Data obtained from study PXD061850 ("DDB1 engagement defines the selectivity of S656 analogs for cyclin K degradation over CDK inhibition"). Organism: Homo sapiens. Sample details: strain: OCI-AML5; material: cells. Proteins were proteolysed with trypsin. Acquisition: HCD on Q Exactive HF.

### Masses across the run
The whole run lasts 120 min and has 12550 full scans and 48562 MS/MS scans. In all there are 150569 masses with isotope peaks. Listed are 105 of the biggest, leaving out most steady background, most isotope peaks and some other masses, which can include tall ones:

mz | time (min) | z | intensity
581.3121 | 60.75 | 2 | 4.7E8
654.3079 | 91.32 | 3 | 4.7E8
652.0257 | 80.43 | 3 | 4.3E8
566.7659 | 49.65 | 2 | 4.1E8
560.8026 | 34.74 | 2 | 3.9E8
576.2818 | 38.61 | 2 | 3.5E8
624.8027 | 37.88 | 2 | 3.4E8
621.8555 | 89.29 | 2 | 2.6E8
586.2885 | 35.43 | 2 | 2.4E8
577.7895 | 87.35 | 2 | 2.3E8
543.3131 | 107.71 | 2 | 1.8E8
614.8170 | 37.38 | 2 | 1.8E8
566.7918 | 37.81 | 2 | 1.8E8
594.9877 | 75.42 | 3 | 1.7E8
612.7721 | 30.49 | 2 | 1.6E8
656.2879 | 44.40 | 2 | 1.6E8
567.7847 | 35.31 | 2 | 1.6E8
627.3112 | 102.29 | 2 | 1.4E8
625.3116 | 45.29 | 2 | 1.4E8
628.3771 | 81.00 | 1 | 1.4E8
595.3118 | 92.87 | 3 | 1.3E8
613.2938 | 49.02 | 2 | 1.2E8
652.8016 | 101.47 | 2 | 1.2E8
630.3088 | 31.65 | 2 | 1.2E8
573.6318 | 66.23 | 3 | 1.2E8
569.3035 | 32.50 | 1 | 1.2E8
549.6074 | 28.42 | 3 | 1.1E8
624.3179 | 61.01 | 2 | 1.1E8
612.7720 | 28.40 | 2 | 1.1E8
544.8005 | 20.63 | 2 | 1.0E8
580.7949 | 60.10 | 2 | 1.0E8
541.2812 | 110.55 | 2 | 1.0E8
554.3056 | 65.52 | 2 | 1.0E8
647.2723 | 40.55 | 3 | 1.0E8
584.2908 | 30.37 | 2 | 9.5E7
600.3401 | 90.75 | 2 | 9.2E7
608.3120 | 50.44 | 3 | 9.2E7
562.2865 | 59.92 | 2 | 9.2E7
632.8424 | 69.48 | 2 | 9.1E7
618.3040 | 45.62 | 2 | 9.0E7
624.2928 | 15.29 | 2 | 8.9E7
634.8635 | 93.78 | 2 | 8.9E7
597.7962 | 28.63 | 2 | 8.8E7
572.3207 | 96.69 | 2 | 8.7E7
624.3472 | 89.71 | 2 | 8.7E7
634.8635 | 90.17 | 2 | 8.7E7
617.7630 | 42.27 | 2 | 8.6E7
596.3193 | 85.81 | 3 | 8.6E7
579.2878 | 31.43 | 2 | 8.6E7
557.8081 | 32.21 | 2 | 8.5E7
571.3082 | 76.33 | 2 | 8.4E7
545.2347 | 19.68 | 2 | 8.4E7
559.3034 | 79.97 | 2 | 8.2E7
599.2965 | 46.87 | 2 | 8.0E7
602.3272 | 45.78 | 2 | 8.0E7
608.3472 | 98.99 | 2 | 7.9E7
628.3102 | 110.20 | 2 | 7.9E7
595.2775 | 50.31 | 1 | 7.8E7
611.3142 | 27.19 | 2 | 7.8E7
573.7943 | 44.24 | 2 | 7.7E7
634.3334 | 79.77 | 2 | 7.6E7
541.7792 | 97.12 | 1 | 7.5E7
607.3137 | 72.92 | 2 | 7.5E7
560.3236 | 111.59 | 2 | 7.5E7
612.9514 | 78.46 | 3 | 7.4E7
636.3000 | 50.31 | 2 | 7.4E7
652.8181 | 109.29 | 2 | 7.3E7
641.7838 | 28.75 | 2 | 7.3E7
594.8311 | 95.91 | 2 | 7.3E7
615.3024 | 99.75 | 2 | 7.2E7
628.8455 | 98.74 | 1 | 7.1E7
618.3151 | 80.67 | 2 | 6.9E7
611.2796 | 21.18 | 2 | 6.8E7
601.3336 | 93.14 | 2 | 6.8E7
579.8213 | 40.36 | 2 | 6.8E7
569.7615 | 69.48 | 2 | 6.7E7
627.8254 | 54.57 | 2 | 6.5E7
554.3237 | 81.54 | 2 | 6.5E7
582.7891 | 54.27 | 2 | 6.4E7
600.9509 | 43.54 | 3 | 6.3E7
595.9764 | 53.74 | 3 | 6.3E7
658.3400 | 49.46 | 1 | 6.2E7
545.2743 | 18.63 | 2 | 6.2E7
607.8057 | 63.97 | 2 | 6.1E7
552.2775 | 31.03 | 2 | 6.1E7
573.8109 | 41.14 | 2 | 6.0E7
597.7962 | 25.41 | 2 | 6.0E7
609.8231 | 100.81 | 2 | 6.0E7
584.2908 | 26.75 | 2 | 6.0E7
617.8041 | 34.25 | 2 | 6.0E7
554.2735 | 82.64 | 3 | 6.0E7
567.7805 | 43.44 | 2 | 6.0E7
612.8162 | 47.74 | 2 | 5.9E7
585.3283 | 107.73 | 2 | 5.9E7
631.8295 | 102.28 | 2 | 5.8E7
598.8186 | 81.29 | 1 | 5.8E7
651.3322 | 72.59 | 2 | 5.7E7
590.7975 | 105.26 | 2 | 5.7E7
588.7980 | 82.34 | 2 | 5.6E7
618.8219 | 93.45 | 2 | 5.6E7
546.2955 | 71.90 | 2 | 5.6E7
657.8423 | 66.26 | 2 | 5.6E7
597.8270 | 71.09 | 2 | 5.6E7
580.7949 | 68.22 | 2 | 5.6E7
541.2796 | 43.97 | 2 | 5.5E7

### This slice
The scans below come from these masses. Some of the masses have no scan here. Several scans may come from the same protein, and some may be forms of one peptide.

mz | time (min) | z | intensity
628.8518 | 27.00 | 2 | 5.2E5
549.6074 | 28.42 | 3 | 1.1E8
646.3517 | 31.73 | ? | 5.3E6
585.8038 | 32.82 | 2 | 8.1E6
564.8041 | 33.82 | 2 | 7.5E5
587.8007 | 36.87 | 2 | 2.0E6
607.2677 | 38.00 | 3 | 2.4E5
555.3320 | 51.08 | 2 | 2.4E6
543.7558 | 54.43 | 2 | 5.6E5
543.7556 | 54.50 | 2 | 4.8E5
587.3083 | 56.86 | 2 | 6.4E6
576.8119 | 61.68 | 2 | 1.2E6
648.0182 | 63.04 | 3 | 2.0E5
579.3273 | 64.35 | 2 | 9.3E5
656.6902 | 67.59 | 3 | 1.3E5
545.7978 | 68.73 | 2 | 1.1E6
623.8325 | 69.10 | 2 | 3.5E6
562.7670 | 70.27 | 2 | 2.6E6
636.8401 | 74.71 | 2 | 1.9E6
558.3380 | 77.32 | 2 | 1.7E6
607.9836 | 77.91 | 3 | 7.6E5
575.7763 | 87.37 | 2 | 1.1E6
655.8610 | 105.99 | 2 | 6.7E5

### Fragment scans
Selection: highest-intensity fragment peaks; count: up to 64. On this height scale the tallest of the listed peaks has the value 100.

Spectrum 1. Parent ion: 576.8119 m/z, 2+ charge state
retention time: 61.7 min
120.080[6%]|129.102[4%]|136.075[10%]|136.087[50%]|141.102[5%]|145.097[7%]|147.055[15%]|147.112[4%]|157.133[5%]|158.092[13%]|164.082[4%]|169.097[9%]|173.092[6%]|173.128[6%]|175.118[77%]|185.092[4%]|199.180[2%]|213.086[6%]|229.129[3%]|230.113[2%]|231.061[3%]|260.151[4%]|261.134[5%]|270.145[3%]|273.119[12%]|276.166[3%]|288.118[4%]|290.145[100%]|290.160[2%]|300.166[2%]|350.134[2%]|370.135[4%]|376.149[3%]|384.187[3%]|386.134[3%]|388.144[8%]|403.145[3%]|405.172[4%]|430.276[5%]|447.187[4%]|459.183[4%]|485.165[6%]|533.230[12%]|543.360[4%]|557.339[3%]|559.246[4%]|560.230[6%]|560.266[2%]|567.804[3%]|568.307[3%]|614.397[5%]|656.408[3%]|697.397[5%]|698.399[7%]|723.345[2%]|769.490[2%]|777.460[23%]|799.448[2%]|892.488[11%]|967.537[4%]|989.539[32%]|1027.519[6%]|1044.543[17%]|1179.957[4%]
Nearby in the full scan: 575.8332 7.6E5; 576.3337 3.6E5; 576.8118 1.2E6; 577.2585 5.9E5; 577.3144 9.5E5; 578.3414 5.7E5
Rank 1: [+26.0157]-HPDYAILAAR
Probability: 0.85
Alternative assignments: none of these (0.15)
Protein: Ribonucleoside-diphosphate reductase large subunit (RRM1, P23921)
What each peak is: y1+ (175.118), a1+ (136.087), y9+ (989.539), y7+ (777.460), y1-NH3+ (158.092), y8+ (892.488), imm(Y) (136.075), int(PD) (213.086), y6+ (614.397), b2+ (261.134), y4+ (430.276), int(PD-CO) (185.092), b1+ (164.082), int(PDYA) (447.187), y5+ (543.360), int(PDY) (376.149), y2-NH3+ (229.129), precursor-H2O++ 13C (568.307), precursor-H2O++ (567.804), b6+ (723.345), int(DYA) (350.134), y3-NH3+ (300.166)

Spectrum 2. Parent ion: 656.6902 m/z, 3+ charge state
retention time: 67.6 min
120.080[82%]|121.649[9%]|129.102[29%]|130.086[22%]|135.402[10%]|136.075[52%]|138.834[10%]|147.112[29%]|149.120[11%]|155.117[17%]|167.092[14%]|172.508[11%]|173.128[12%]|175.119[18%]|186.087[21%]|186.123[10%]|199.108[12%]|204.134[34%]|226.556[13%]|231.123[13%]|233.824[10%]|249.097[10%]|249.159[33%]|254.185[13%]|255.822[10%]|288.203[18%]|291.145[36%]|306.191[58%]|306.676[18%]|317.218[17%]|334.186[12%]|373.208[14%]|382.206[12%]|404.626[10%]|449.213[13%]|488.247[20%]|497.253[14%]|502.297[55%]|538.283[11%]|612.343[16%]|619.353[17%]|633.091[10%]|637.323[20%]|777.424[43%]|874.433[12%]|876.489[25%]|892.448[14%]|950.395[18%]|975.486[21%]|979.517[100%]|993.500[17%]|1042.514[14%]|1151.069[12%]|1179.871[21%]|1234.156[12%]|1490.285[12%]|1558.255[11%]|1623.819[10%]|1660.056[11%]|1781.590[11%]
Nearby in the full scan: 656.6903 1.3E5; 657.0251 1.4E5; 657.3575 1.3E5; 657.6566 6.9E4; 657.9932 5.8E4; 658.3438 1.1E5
Rank 1: [+26.0157]-VKHEVSGETVVFQGGALGK
Probability: 0.85
Alternative assignments: none of these (0.15)
Protein: Proteasome adapter and scaffold protein ECM29 (ECPAS, Q5VYK3)
What each peak is: imm(F) (120.080), y6+ (502.297), y8+ (777.424), y2+ (204.134), y1-H2O+ (129.102), y1+ (147.112), y9+ (876.489), y1-NH3+ (130.086), int(GGA) (186.087), b9-H2O+ (975.486), b9-H2O++ (488.247), y3+ (317.218), b5+ (619.353), b9+ (993.500), b8+ (892.448), b9++ (497.253), b2+ (254.185), b7++ (382.206), b8-H2O+ (874.433), y2-H2O+ (186.123)

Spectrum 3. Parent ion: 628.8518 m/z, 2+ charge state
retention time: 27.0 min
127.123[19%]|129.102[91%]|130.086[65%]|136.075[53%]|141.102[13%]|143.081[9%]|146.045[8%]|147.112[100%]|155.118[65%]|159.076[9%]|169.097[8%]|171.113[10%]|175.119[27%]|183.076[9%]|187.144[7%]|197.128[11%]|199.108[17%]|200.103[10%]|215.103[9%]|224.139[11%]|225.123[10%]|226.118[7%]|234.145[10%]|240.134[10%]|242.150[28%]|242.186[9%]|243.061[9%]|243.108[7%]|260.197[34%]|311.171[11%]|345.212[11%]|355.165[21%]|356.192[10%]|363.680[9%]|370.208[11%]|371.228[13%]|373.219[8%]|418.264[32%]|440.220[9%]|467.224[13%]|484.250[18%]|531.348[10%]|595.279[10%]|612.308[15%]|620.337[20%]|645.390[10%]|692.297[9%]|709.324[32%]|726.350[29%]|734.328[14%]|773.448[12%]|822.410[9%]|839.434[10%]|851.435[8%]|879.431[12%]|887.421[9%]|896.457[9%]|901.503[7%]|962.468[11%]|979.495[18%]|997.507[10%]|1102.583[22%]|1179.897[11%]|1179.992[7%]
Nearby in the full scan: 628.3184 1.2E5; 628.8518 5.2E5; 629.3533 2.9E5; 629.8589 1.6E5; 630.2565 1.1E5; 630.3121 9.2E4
Rank 1: [+26.0157]-KSNQQNLGTIK
Probability: 0.90
Alternative assignments: -
Protein: Ribonucleoside-diphosphate reductase large subunit (RRM1, P23921)
What each peak is: y1+ (147.112), y1-H2O+ (129.102), b1+ (155.118), y1-NH3+ (130.086), y2+ (260.197), y4+ (418.264), b6-NH3+ (709.324), b6+ (726.350), b2+ (242.150), y10+ (1102.583), b6-NH3++ (355.165), precursor-NH3++ (620.337), a1+ (127.123), b4+ (484.250), b9-H2O+ (979.495), b5+ (612.308), b4-NH3+ (467.224), b8-NH3+ (879.431), y7+ (773.448), b2-H2O+ (224.139), y6+ (645.390), b7+ (839.434), int(LG) (171.113), b9+ (997.507), b2-NH3+ (225.123), b5-NH3+ (595.279), b3+ (356.192), y5+ (531.348), b7-NH3+ (822.410), y2-H2O+ (242.186), b6++ (363.680), int(GT) (159.076), b8+ (896.457), b8-NH3++ (440.220), y8+ (901.503), int(NQ) (243.108)

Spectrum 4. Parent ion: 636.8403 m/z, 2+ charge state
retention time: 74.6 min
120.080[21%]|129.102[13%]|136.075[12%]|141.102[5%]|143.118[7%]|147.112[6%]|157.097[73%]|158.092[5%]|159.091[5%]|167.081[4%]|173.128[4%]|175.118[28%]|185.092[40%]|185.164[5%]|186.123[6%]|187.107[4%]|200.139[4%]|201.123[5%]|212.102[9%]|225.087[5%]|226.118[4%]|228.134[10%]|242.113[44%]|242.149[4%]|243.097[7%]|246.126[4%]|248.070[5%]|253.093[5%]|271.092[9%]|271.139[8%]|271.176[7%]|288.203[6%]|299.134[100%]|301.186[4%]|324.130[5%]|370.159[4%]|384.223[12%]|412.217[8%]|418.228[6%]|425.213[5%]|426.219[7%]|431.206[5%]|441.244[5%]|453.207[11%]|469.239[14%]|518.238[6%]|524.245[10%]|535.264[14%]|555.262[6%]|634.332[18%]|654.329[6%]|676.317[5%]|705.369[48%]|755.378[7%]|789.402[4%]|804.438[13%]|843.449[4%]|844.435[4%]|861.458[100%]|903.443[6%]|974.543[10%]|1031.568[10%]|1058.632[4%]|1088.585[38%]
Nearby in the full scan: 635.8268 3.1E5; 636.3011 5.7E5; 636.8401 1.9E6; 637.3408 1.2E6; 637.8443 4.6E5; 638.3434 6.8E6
Rank 1: [+26.0157]-SAGGIGVAVSC[+57.0215]IR
Probability: 0.90
Alternative assignments: -
Protein: Ribonucleoside-diphosphate reductase large subunit (RRM1, P23921)
What each peak is: y8+ (861.458), b4+ (299.134), a2+ (157.097), y6+ (705.369), b3+ (242.113), b2+ (185.092), y11+ (1088.585), y1+ (175.118), y5+ (634.332), y4+ (535.264), b6+ (469.239), y7+ (804.438), a5+ (384.223), int(GGI) (228.134), y9+ (974.543), y10+ (1031.568), b5+ (412.217), a4+ (271.139), y2-NH3+ (271.176), y2+ (288.203), y4-NH3+ (518.238), int(SC[+57.0215]) (248.070), y3-NH3+ (431.206), a6+ (441.244), y1-NH3+ (158.092), int(VS) (187.107), y8-H2O+ (843.449), b2-H2O+ (167.081), y8-NH3+ (844.435)

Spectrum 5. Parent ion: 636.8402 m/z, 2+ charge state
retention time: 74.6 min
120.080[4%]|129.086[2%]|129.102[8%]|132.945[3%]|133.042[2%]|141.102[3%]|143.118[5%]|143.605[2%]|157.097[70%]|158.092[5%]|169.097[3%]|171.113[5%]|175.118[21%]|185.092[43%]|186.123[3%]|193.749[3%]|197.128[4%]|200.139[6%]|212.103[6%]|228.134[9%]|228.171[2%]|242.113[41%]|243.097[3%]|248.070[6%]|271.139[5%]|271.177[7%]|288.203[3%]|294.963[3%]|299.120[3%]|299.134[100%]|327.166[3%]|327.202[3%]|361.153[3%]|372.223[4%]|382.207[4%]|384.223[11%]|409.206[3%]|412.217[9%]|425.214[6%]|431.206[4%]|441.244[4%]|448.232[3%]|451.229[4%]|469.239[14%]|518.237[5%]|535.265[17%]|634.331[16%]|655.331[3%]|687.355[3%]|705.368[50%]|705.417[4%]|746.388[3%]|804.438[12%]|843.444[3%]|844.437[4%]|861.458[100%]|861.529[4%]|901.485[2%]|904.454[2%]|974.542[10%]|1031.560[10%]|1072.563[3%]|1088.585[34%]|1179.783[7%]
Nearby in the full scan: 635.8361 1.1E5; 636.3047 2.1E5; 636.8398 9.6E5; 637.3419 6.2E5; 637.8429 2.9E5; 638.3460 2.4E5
Same precursor as scan 4 and at about the same time. The peaks in common include scan 4's y4+, y5+, y6+, y7+, y8+, y9+, y10+ and y11+.
Rank 1: [+26.0157]-SAGGIGVAVSC[+57.0215]IR
Probability: 0.90
Alternative assignments: -
Protein: Ribonucleoside-diphosphate reductase large subunit (RRM1, P23921)
What each peak is: y8+ (861.458), b4+ (299.134), a2+ (157.097), y6+ (705.368), b2+ (185.092), b3+ (242.113), y11+ (1088.585), y1+ (175.118), y4+ (535.265), y5+ (634.331), b6+ (469.239), y7+ (804.438), a5+ (384.223), y10+ (1031.560), y9+ (974.542), int(GGI) (228.134), b5+ (412.217), y2-NH3+ (271.177), int(SC[+57.0215]) (248.070), int(GI) (171.113), a4+ (271.139), int(GI-CO) (143.118), y1-NH3+ (158.092), y4-NH3+ (518.237), y3-NH3+ (431.206), a6+ (441.244), b6-H2O+ (451.229), y8-NH3+ (844.437), int(GIGV) (327.202), y3+ (448.232), y8-H2O+ (843.444), y2+ (288.203), y6-H2O+ (687.355), int(SC[+57.0215]I) (361.153), imm(C(cam)) (133.042)

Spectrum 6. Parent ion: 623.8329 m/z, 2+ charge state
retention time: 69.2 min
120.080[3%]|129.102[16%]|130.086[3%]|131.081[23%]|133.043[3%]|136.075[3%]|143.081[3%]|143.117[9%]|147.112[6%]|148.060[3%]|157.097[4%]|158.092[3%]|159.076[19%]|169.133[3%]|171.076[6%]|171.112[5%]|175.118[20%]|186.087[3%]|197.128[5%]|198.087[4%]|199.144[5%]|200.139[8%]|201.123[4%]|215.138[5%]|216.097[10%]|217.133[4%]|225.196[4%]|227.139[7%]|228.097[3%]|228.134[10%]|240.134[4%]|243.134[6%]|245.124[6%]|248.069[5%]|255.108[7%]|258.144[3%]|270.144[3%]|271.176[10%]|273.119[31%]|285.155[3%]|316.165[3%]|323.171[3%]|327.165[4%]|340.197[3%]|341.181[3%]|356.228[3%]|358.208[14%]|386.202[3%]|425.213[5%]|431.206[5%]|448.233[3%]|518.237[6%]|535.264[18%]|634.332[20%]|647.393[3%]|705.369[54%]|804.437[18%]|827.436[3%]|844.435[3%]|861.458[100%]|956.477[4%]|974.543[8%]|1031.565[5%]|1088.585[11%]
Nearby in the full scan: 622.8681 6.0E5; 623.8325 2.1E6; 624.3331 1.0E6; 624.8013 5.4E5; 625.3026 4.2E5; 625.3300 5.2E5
Compared with scan 5, this peptide measures about 26.01 Da lighter. Shared peaks include that scan's y4+, y5+, y6+, y7+, y8+, y9+, y10+ and y11+. Moved by the same mass: that scan's b2+ to 159.076, b3+ to 216.097, b4+ to 273.119, b5+ to 386.202.
Rank 1: SAGGIGVAVSC[+57.0215]IR
Probability: 0.99
Alternative assignments: -
Protein: Ribonucleoside-diphosphate reductase large subunit (RRM1, P23921)
What each peak is: y8+ (861.458), y6+ (705.369), b4+ (273.119), a2+ (131.081), y1+ (175.118), y5+ (634.332), b2+ (159.076), y7+ (804.437), y4+ (535.264), int(GV-CO) (129.102), a5+ (358.208), y11+ (1088.585), b3+ (216.097), int(GGI) (228.134), y2-NH3+ (271.176), int(GI-CO) (143.117), y9+ (974.543), b4-H2O+ (255.108), y4-NH3+ (518.237), a4+ (245.124), y3-NH3+ (431.206), int(SC[+57.0215]) (248.069), int(GI) (171.112), y10+ (1031.565), b6-H2O+ (425.213), int(GV) (157.097), b3-H2O+ (198.087), int(AVS-H2O) (240.134), y1-NH3+ (158.092), int(GGIG) (285.155), int(AGG) (186.087), y8-NH3+ (844.435), imm(C(cam)) (133.043), b5+ (386.202), y3+ (448.233), int(AVS) (258.144)

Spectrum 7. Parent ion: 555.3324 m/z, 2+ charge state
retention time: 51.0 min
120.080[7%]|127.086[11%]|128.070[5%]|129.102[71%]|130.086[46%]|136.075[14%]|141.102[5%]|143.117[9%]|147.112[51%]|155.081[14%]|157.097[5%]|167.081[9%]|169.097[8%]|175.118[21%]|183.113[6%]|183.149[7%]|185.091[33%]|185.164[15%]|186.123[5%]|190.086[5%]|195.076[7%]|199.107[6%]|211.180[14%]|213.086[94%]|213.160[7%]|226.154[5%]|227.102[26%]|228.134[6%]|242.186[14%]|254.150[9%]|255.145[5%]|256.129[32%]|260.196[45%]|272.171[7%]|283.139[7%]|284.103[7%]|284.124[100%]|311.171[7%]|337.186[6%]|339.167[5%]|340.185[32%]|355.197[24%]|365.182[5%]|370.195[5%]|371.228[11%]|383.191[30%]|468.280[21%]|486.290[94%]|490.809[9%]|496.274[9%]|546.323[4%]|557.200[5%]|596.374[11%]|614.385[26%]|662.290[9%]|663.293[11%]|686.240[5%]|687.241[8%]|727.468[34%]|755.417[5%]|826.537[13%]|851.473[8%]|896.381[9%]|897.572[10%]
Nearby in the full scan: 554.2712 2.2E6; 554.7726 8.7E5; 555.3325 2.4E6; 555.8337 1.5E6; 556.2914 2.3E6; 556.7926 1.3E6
Rank 1: [+26.0157]-EGAVLKPELK
Probability: 0.85
Alternative assignments: none of these (0.15)
Protein: Proteasome adapter and scaffold protein ECM29 (ECPAS, Q5VYK3)
What each peak is: b3+ (284.124), b2+ (213.086), y4+ (486.290), y1-H2O+ (129.102), y1+ (147.112), y1-NH3+ (130.086), y2+ (260.196), y6+ (727.468), a2+ (185.091), a3+ (256.129), int(PEL) (340.185), b4+ (383.191), y5+ (614.385), int(PE) (227.102), a4+ (355.197), y4-H2O+ (468.280), int(VL-CO) (185.164), y2-H2O+ (242.186), y7+ (826.537), y5-H2O+ (596.374), y3-H2O+ (371.228), y8+ (897.572), b5+ (496.274), b2-H2O+ (195.076), int(VL) (213.160), int(PE-CO) (199.107), int(GAV) (228.134), a1+ (128.070), b4-H2O+ (365.182), int(KP) (226.154), precursor-H2O++ (546.323)

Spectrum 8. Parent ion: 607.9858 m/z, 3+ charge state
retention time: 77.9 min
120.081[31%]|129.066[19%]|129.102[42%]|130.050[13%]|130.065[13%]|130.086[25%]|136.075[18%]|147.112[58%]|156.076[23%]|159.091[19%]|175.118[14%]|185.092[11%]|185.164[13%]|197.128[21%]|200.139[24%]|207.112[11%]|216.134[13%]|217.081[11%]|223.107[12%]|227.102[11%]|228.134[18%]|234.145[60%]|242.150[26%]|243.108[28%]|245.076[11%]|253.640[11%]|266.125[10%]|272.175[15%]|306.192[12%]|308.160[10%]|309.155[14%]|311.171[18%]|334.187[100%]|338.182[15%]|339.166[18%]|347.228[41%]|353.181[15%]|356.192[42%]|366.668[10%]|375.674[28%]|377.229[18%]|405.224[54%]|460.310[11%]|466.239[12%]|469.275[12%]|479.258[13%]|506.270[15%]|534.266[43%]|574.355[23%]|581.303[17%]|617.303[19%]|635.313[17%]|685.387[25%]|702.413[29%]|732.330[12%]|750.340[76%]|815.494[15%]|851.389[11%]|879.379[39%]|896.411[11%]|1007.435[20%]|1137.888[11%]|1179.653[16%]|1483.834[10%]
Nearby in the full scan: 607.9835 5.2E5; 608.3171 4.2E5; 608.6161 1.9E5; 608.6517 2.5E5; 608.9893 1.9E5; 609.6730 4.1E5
Rank 1: [+26.0157]-LGHAETDEQLQNIISK
Probability: 0.90
Alternative assignments: -
Protein: Proteasome adapter and scaffold protein ECM29 (ECPAS, Q5VYK3)
What each peak is: b3+ (334.187), b7+ (750.340), y2+ (234.145), y1+ (147.112), b4+ (405.224), b5+ (534.266), y1-H2O+ (129.102), int(LQN) (356.192), y3+ (347.228), b8+ (879.379), y6+ (702.413), int(QN) (243.108), b7++ (375.674), int(QL) (242.150), y1-NH3+ (130.086), y6-NH3+ (685.387), int(NI-CO) (200.139), y5+ (574.355), b2+ (197.128), b9+ (1007.435), b6-H2O+ (617.303), int(NI) (228.134), a4+ (377.229), b6+ (635.313), a5+ (506.270), y7+ (815.494), b6-H2O++ (309.155), y2-H2O+ (216.134), a3+ (306.192), b7-H2O+ (732.330), int(LQNI) (469.275), y4+ (460.310), int(DE) (245.076), a8+ (851.389), int(TD) (217.081), int(GHA) (266.125), b7-H2O++ (366.668)

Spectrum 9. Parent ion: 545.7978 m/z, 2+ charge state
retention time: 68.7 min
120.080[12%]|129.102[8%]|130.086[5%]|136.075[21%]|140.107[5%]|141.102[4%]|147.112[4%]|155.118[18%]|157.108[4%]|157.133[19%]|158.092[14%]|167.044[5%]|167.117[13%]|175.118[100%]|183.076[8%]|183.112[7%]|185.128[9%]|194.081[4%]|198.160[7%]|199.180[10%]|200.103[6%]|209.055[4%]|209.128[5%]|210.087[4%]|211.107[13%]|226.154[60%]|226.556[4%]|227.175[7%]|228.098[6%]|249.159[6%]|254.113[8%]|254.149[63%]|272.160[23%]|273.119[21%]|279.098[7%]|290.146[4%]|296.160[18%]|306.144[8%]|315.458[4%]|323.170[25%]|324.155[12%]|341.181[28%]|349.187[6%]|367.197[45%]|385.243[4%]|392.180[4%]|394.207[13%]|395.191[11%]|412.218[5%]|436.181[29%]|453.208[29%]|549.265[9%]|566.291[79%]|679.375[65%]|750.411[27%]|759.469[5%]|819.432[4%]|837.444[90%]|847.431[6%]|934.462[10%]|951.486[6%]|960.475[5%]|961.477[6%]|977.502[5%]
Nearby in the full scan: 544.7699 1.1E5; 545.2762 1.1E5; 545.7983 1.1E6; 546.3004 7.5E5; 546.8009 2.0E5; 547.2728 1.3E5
Rank 1: [+26.0157]-LNSAIIYDR
Probability: 0.85
Alternative assignments: none of these (0.15)
Protein: Ribonucleoside-diphosphate reductase large subunit (RRM1, P23921)
What each peak is: y1+ (175.118), y7+ (837.444), y4+ (566.291), y5+ (679.375), b2+ (254.149), a2+ (226.154), y6-NH3++ (367.197), y3+ (453.208), y3-NH3+ (436.181), b3+ (341.181), y6+ (750.411), b3-H2O+ (323.170), int(SAI) (272.160), y2-NH3+ (273.119), imm(Y) (136.075), int(AI-CO) (157.133), y1-NH3+ (158.092), b4-H2O+ (394.207), b3-NH3+ (324.155), b4-NH3+ (395.191), int(II-CO) (199.180), y8-NH3+ (934.462), y4-NH3+ (549.265), int(AI) (185.128), int(YD) (279.098), int(II) (227.175), y8+ (951.486), b4+ (412.218), b1+ (140.107), y2+ (290.146), y1-H2O+ (157.108), y7-H2O+ (819.432), int(IYD) (392.180), int(SAII) (385.243)

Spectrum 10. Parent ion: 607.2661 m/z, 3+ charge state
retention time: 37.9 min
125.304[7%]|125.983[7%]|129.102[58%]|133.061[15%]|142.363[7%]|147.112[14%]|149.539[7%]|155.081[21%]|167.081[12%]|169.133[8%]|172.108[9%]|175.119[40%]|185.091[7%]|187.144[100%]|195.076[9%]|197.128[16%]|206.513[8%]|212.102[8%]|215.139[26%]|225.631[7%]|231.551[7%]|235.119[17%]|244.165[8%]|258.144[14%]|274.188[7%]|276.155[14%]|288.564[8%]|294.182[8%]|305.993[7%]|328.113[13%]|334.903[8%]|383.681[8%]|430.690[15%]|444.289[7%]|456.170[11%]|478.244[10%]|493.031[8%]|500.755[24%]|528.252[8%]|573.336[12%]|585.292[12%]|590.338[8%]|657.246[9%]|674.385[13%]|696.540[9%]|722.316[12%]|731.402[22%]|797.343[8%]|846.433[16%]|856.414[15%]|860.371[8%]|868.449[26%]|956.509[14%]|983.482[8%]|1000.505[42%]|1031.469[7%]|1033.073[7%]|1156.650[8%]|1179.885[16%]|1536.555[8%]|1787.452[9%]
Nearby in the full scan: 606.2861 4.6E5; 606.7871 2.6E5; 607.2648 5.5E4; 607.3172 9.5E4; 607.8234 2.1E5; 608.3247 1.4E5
Rank 1: [+26.0157]-QGEDNSTAQDTEELEK
Probability: 0.40
Alternative assignments: none of these (0.60)
Protein: Protein LYRIC (MTDH, Q86UE4), if the peptide is right
What each peak is: y1-H2O+ (129.102), b1+ (155.081), y1+ (147.112), y2-H2O+ (258.144), y2+ (276.155), b4+ (456.170), b2-NH3+ (195.076), b6+ (657.246), b2+ (212.102)

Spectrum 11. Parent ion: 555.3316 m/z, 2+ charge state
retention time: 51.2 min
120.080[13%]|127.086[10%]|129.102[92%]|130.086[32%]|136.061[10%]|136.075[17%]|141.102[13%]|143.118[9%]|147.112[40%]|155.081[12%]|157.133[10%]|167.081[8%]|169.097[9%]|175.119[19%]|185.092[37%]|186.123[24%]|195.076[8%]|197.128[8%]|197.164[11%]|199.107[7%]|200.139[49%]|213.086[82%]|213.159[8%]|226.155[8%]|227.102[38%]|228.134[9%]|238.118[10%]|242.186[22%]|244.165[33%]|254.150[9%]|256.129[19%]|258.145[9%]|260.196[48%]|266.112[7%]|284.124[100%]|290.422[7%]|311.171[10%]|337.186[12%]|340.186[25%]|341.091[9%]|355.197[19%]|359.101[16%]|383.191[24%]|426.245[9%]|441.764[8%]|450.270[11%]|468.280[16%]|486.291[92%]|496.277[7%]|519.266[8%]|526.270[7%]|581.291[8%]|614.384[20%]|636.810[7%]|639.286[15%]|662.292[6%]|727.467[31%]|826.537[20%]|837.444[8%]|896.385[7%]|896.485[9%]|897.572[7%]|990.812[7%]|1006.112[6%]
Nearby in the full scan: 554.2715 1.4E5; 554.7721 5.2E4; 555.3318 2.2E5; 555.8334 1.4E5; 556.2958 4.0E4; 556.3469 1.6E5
Same precursor as scan 7 and at about the same time. Shared peaks include that scan's b5+, y1+, y2+, y4+, y5+, y6+, y7+ and y8+.
Rank 1: [+26.0157]-EGAVLKPELK
Probability: 0.85
Alternative assignments: none of these (0.15)
Protein: Proteasome adapter and scaffold protein ECM29 (ECPAS, Q5VYK3)
What each peak is: b3+ (284.124), y4+ (486.291), y1-H2O+ (129.102), b2+ (213.086), y2+ (260.196), y1+ (147.112), int(PE) (227.102), a2+ (185.092), y1-NH3+ (130.086), y6+ (727.467), int(PEL) (340.186), b4+ (383.191), y2-H2O+ (242.186), y5+ (614.384), y7+ (826.537), a4+ (355.197), a3+ (256.129), y4-H2O+ (468.280), int(GAV) (228.134), int(VL) (213.159), int(KP) (226.155), b2-H2O+ (195.076), y8+ (897.572), b3-H2O+ (266.112), b5+ (496.277), int(PE-CO) (199.107)

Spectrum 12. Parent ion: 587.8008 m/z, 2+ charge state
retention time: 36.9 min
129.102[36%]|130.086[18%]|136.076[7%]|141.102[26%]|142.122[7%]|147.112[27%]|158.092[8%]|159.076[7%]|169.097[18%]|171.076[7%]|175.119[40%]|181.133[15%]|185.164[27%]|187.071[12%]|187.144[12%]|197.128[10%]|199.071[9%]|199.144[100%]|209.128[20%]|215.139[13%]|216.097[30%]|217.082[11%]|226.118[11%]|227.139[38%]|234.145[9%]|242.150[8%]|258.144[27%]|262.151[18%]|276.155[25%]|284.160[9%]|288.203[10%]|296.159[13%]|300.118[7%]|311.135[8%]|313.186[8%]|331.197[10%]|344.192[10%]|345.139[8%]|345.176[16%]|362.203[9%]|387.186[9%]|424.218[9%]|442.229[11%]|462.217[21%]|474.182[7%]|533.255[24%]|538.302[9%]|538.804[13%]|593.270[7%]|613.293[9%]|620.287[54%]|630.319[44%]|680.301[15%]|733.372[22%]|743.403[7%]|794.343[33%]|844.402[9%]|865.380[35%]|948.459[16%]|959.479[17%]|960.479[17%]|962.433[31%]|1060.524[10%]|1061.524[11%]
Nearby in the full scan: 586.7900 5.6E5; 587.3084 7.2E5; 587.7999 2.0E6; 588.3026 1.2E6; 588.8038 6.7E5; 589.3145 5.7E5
Rank 1: [+26.0157]-LSSQISAGEEK
Probability: 0.85
Alternative assignments: none of these (0.15)
Protein: Protein LYRIC (MTDH, Q86UE4)
What each peak is: a2+ (199.144), y6+ (620.287), b2+ (227.139), y1-H2O+ (129.102), int(SAG) (216.097), y2-H2O+ (258.144), y1+ (147.112), y2+ (276.155), y5+ (533.255), y7+ (733.372), y4+ (462.217), b2-H2O+ (209.128), y1-NH3+ (130.086), y9+ (948.459), b3-H2O+ (296.159), b4+ (442.229), b4-H2O+ (424.218), y8-NH3+ (844.402), y3-H2O+ (387.186), int(SAGE) (345.139)

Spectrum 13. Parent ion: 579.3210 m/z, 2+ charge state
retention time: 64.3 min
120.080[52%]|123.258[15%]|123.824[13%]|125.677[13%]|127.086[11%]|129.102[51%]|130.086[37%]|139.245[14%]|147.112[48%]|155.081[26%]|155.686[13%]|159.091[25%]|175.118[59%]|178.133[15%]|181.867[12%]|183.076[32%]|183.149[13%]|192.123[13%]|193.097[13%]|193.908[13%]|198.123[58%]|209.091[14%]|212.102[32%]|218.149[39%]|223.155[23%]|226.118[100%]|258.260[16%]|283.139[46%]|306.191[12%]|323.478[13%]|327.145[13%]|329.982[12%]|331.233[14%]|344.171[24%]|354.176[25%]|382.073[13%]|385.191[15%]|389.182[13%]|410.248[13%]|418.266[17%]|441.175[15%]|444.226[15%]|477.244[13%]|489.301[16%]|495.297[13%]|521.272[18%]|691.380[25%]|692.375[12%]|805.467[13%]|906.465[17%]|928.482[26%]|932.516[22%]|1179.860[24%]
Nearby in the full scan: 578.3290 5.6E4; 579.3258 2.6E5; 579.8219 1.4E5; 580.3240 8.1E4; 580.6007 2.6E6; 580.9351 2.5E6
Rank 1: [+26.0157]-AQGAIAMASIAK
Probability: 0.85
Alternative assignments: none of these (0.15)
Protein: Proteasome adapter and scaffold protein ECM29 (ECPAS, Q5VYK3)
What each peak is: b2+ (226.118), a2+ (198.123), y1-H2O+ (129.102), y1+ (147.112), b3+ (283.139), y2+ (218.149), y1-NH3+ (130.086), y7+ (691.380), b4+ (354.176), y10+ (932.516), b6-NH3+ (521.272), y4+ (418.266), y5+ (489.301), b2-NH3+ (209.091), y3+ (331.233)

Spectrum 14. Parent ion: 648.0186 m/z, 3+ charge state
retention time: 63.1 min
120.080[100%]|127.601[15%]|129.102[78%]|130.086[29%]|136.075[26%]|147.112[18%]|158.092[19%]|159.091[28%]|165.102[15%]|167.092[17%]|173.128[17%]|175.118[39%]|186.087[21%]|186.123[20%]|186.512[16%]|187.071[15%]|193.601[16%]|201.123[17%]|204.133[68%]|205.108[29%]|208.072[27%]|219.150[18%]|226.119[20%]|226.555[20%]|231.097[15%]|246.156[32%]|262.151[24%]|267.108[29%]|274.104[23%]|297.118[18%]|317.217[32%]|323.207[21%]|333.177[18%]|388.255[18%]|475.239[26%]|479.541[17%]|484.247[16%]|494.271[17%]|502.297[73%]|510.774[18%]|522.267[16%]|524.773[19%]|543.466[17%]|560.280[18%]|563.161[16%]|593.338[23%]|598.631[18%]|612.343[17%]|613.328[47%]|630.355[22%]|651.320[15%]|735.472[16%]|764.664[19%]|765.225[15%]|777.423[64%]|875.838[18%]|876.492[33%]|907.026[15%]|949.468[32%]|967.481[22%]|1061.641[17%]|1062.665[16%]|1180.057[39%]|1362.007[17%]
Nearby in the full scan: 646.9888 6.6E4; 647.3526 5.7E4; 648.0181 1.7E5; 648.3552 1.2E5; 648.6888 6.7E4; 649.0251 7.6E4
Relative to scan 2, this peptide measures about 26.01 Da lighter. Recurring here: that scan's y1+, y2+, y3+, y6+, y8+ and y9+. Moved by the same mass, divided by the ion's charge: scan 2's b5+ to 593.338, b9+ to 967.481, b9++ to 484.247.
Rank 1: VKHEVSGETVVFQGGALGK
Probability: 0.99
Alternative assignments: -
Protein: Proteasome adapter and scaffold protein ECM29 (ECPAS, Q5VYK3)
What each peak is: imm(F) (120.080), y1-H2O+ (129.102), y6+ (502.297), y2+ (204.133), y8+ (777.423), y7-NH3+ (613.328), y9+ (876.492), y3+ (317.217), b9-H2O+ (949.468), int(HE) (267.108), y1-NH3+ (130.086), b9-H2O++ (475.239), int(SGE) (274.104), b5+ (593.338), b9+ (967.481), y7+ (630.355), int(QG) (186.087), y2-H2O+ (186.123), b10-H2O++ (524.773), int(QG-CO) (158.092), y1+ (147.112), y4+ (388.255), b4+ (494.271), int(TV-CO) (173.128), int(TV) (201.123), b9++ (484.247), int(GE) (187.071), int(ET) (231.097)

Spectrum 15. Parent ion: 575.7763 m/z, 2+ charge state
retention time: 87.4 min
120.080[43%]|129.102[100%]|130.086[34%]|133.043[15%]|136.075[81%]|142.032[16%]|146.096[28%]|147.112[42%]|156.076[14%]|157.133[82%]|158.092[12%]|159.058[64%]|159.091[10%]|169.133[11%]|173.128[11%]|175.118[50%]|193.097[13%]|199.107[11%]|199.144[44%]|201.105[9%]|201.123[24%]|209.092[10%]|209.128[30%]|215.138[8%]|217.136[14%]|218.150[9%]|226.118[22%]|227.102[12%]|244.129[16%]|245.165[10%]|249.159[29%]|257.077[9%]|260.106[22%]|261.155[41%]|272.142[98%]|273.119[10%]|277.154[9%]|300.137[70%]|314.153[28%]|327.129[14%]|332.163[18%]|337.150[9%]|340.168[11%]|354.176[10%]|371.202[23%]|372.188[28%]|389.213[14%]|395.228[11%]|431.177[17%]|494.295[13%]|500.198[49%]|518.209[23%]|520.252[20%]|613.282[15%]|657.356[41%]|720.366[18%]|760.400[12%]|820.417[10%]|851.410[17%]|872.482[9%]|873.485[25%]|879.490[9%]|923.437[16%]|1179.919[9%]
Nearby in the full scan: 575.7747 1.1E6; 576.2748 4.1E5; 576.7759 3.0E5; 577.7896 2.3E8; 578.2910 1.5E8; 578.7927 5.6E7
Rank 1: [+26.0157]-LC[+57.0215]MSLMQNK
Probability: 0.90
Alternative assignments: -
Protein: 26S proteasome non-ATPase regulatory subunit 1 (PSMD1, Q99460)
What each peak is: y1-H2O+ (129.102), a2+ (272.142), b2+ (300.137), b4-H2O+ (500.198), y1+ (147.112), y2+ (261.155), y1-NH3+ (130.086), y3-NH3+ (372.188), int(MSL-H2O) (314.153), b4+ (518.209), y3-H2O+ (371.202), y4+ (520.252), y6+ (720.366), int(MSL) (332.163), y7+ (851.410), b3+ (431.177), y2-NH3+ (244.129), b5-H2O+ (613.282), imm(C(cam)) (133.043), y3+ (389.213)

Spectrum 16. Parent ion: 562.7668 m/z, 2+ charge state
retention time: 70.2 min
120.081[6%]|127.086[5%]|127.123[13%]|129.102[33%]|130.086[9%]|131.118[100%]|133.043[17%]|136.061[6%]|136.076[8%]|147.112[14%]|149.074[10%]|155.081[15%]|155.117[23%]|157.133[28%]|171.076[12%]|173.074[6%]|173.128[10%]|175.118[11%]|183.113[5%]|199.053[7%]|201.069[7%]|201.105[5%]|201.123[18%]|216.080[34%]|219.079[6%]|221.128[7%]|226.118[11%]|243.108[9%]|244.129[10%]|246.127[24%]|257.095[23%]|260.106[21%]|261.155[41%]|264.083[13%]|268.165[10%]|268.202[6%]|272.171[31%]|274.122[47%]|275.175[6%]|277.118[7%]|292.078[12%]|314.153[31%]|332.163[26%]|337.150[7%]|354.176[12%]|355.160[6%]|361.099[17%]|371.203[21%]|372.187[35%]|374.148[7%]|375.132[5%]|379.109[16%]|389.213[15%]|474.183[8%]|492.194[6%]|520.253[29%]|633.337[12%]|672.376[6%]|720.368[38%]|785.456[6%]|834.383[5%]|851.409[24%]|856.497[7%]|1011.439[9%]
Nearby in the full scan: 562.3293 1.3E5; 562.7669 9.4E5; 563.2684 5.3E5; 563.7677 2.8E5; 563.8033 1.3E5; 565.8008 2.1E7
Compared with scan 15, this peptide measures about 26.02 Da lighter. Recurring here: scan 15's y1+, y2+, y3+, y4+, y6+ and y7+. Shifted by that mass: scan 15's b2+ to 274.122, b4+ to 492.194.
Rank 1: LC[+57.0215]MSLMQNK
Probability: 0.99
Alternative assignments: -
Protein: 26S proteasome non-ATPase regulatory subunit 1 (PSMD1, Q99460)
What each peak is: b2+ (274.122), y2+ (261.155), y6+ (720.368), y3-NH3+ (372.187), y1-H2O+ (129.102), int(MSL-H2O) (314.153), y4+ (520.253), int(MSL) (332.163), a2+ (246.127), y7+ (851.409), y3-H2O+ (371.203), imm(C(cam)) (133.043), int(C[+57.0215]MS-H2O) (361.099), int(C[+57.0215]MS) (379.109), y3+ (389.213), y1+ (147.112), y5+ (633.337), y2-NH3+ (244.129), y8+ (1011.439), y1-NH3+ (130.086), b4-H2O+ (474.183), int(MQN) (374.148), b4+ (492.194), y7-NH3+ (834.383)

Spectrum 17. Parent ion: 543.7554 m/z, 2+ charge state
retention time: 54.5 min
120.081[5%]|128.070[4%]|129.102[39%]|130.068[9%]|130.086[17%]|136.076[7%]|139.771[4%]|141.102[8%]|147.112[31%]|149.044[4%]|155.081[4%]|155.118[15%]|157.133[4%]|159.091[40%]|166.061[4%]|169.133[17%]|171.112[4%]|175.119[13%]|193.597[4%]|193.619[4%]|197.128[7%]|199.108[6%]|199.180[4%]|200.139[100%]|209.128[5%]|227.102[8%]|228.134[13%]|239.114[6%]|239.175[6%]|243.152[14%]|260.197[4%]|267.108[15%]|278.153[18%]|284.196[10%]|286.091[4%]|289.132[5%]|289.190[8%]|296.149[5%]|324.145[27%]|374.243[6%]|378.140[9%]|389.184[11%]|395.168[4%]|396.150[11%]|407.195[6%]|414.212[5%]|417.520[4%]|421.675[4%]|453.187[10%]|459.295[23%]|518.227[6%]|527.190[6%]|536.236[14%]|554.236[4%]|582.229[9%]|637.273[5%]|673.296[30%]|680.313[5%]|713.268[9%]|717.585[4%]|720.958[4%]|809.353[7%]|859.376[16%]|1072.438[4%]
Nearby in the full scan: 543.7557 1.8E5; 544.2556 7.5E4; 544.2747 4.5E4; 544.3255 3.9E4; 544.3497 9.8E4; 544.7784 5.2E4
Rank 1: [+57.0215]-GLWHEEMK
Probability: 0.70
Alternative assignments: none of these (0.30)
Protein: Ribonucleoside-diphosphate reductase large subunit (RRM1, P23921), if the peptide is right
What each peak is: a2+ (200.139), imm(W) (159.091), y1-H2O+ (129.102), y1+ (147.112), y5+ (673.296), int(WH) (324.145), y2+ (278.153), y1-NH3+ (130.086), y6+ (859.376), int(HE) (267.108), y4+ (536.236), b2+ (228.134), int(HEE) (396.150), y3-H2O+ (389.184), int(WHE) (453.187), int(HEE-H2O) (378.140), int(WHEE) (582.229), b6+ (809.353), y3+ (407.195), int(HE-CO) (239.114), int(HEEM) (527.190), y4-H2O+ (518.227), b5+ (680.313), int(WH-CO) (296.149), b3+ (414.212), y6-NH3++ (421.675)

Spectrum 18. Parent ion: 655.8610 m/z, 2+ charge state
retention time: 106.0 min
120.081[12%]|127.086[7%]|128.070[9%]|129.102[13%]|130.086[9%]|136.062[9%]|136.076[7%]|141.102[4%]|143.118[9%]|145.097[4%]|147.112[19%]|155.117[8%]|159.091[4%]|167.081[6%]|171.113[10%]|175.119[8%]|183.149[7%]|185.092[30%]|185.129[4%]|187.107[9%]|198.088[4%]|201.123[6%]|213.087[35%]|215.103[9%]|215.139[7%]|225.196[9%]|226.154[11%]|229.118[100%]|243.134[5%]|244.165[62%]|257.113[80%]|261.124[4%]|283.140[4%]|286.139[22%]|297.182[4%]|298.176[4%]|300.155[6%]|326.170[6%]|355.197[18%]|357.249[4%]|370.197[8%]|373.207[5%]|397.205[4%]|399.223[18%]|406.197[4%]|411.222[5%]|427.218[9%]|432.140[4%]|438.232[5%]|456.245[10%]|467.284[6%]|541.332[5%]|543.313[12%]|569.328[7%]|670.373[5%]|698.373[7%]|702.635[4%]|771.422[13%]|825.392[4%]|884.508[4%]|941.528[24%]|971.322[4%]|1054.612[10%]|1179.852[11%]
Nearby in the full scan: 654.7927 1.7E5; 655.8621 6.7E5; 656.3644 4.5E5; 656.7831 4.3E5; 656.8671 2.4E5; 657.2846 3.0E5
Rank 1: [+26.0157]-TELGLDLGLEPK
Probability: 0.85
Alternative assignments: none of these (0.15)
Protein: Protein LYRIC (MTDH, Q86UE4)
What each peak is: a2+ (229.118), b2+ (257.113), y2+ (244.165), y9+ (941.528), int(GLD) (286.139), y1+ (147.112), y3-H2O+ (355.197), a4+ (399.223), y7+ (771.422), y1-H2O+ (129.102), y5+ (543.313), y2-H2O+ (226.154), y10+ (1054.612), int(LG) (171.113), y1-NH3+ (130.086), b4+ (427.218), int(LG-CO) (143.118), b1+ (128.070), b3+ (370.197), int(EL-CO) (215.139), int(ELG) (300.155), int(EL) (243.134), y3+ (373.207), int(GLEP) (397.205), y8+ (884.508)

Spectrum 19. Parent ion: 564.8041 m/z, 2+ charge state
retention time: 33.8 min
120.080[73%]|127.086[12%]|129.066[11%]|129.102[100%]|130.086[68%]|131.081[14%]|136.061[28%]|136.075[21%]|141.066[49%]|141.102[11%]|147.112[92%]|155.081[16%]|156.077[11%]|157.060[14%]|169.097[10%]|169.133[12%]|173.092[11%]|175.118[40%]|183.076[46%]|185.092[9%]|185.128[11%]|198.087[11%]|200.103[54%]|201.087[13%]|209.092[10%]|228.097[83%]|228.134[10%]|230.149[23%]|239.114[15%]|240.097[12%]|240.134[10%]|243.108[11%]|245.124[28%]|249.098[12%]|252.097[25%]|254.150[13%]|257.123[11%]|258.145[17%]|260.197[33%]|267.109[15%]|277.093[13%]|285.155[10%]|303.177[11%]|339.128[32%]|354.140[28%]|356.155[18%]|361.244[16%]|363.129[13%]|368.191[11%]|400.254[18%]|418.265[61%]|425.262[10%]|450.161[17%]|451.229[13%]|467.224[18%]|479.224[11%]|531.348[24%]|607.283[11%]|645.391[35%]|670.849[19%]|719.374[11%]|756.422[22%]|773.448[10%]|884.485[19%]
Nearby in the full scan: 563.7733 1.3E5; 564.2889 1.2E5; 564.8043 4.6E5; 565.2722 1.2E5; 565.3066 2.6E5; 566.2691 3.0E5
Against scan 3, the neutral mass is about 128.10 Da lighter. The peaks in common include scan 3's y1+, y2+, y4+, y5+, y6+ and y7+. Moved by the same mass: that scan's b3+ to 228.097 (b2+ here), b4+ to 356.155 (b3+ here).
Rank 1: [+26.0157]-SNQQNLGTIK
Probability: 0.85
Alternative assignments: none of these (0.15)
Protein: Ribonucleoside-diphosphate reductase large subunit (RRM1, P23921)
What each peak is: y1-H2O+ (129.102), y1+ (147.112), b2+ (228.097), y1-NH3+ (130.086), y4+ (418.265), a2+ (200.103), y6+ (645.391), y2+ (260.197), b3-NH3+ (339.128), y5+ (531.348), y7-NH3+ (756.422), y8-NH3+ (884.485), y4-H2O+ (400.254), b3+ (356.155), y3+ (361.244), y7+ (773.448), int(NLG) (285.155)

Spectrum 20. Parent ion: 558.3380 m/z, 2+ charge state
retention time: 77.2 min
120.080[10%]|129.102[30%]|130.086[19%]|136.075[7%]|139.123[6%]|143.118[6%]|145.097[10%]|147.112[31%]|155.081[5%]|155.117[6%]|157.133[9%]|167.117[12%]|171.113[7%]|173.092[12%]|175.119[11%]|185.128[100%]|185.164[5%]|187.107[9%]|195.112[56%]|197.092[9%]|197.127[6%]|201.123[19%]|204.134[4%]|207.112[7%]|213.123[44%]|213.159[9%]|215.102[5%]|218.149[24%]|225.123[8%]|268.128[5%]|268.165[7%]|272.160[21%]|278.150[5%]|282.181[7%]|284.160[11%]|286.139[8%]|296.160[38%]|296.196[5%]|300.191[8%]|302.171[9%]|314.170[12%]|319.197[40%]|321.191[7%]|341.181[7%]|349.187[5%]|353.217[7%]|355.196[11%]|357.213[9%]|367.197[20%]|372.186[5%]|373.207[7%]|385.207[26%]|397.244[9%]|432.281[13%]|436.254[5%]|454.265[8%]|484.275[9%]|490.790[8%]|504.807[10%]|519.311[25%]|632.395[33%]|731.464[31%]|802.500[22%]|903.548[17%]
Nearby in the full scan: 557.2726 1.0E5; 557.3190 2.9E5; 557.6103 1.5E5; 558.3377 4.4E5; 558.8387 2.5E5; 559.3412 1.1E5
Rank 1: [+26.0157]-VSTAVLSITAK
Probability: 0.90
Alternative assignments: -
Protein: 26S proteasome non-ATPase regulatory subunit 1 (PSMD1, Q99460)
What each peak is: a2+ (185.128), b2-H2O+ (195.112), b2+ (213.123), y3+ (319.197), b3-H2O+ (296.160), y6+ (632.395), y7+ (731.464), y1+ (147.112), y1-H2O+ (129.102), b4+ (385.207), y5+ (519.311), y2+ (218.149), y8+ (802.500), int(TAV) (272.160), b4-H2O+ (367.197), y1-NH3+ (130.086), y2-NH3+ (201.123), y9+ (903.548), y4+ (432.281), b3+ (314.170), int(TA) (173.092), int(TA-CO) (145.097), b5+ (484.275), a4+ (357.213), int(VL) (213.159), y3-NH3+ (302.171), int(VLS) (300.191), int(VLS-H2O) (282.181), int(SITA) (373.207), int(AV) (171.113), int(AV-CO) (143.118), int(VL-CO) (185.164), int(TA-H2O) (155.081)

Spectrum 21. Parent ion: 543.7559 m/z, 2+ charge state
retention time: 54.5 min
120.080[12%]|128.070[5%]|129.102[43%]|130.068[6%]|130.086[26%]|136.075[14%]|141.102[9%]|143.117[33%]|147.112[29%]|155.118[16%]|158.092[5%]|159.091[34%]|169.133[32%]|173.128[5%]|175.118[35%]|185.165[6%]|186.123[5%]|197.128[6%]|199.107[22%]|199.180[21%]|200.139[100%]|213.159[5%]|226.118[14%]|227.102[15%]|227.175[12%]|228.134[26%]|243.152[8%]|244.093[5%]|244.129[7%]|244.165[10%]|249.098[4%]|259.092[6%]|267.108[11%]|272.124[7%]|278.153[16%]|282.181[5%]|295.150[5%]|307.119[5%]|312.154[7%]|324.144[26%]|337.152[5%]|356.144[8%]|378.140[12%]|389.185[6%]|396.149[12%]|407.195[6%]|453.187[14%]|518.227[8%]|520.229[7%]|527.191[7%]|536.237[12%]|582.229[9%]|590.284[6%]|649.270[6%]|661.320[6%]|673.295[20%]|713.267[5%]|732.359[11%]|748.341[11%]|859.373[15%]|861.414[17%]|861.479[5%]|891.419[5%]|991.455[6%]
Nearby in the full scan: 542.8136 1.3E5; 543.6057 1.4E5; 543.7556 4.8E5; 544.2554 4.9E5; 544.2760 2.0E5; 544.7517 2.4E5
Rank 1: [+57.0215]-GLWHEEMK
Probability: 0.75
Alternative assignments: none of these (0.25)
Protein: Ribonucleoside-diphosphate reductase large subunit (RRM1, P23921), if the peptide is right
What each peak is: a2+ (200.139), y1-H2O+ (129.102), imm(W) (159.091), y1+ (147.112), b2+ (228.134), y1-NH3+ (130.086), y5+ (673.295), y2+ (278.153), y6+ (859.373), int(WHE) (453.187), y4+ (536.237), int(HEE-H2O) (378.140), int(HEE) (396.149), int(WHEE) (582.229), y4-H2O+ (518.227), int(HEEM) (527.191), y3+ (407.195), y3-H2O+ (389.185), y5++ (337.152)

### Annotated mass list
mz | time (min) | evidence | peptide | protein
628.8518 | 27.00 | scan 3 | [+26.0157]-KSNQQNLGTIK | RRM1
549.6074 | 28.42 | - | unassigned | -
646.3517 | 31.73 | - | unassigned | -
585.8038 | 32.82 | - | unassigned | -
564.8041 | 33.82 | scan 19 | [+26.0157]-SNQQNLGTIK | RRM1
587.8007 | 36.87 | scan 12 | [+26.0157]-LSSQISAGEEK | MTDH
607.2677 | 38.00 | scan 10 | [+26.0157]-QGEDNSTAQDTEELEK (only a guess) | MTDH, if the peptide is right
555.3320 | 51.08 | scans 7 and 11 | [+26.0157]-EGAVLKPELK | ECPAS
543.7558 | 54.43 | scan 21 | [+57.0215]-GLWHEEMK (uncertain) | RRM1, if the peptide is right
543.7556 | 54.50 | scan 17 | [+57.0215]-GLWHEEMK (uncertain) | RRM1, if the peptide is right
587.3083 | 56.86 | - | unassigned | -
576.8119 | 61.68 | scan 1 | [+26.0157]-HPDYAILAAR | RRM1
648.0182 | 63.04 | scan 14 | VKHEVSGETVVFQGGALGK | ECPAS
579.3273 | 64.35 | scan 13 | [+26.0157]-AQGAIAMASIAK | ECPAS
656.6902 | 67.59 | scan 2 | [+26.0157]-VKHEVSGETVVFQGGALGK | ECPAS
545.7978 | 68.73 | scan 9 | [+26.0157]-LNSAIIYDR | RRM1
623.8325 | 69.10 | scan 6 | SAGGIGVAVSC[+57.0215]IR | RRM1
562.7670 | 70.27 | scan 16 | LC[+57.0215]MSLMQNK | PSMD1
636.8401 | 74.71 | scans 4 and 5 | [+26.0157]-SAGGIGVAVSC[+57.0215]IR | RRM1
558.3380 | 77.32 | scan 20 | [+26.0157]-VSTAVLSITAK | PSMD1
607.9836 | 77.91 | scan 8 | [+26.0157]-LGHAETDEQLQNIISK | ECPAS
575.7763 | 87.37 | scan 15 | [+26.0157]-LC[+57.0215]MSLMQNK | PSMD1
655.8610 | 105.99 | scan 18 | [+26.0157]-TELGLDLGLEPK | MTDH

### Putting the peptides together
- Scans 1, 3, 4, 5, 6, 9 and 19: 5 peptides of Ribonucleoside-diphosphate reductase large subunit (RRM1, P23921). These scans cover residues 71-80, 131-139, 244-256 and 414-424 of its 792 residues. Scans 17 and 21 may belong here too.
- Scans 2, 7, 8, 11, 13 and 14: 4 peptides of Proteasome adapter and scaffold protein ECM29 (ECPAS, Q5VYK3). These scans cover residues 23-38, 316-325, 1038-1056 and 1545-1556 of its 1845 residues.
- Scans 12 and 18: 2 peptides of Protein LYRIC (MTDH, Q86UE4). These scans cover residues 34-45 and 293-303 of its 582 residues. Scan 10 may belong here too.
- Scans 15, 16 and 20: 2 peptides of 26S proteasome non-ATPase regulatory subunit 1 (PSMD1, Q99460). These scans cover residues 183-191 and 828-838 of its 953 residues.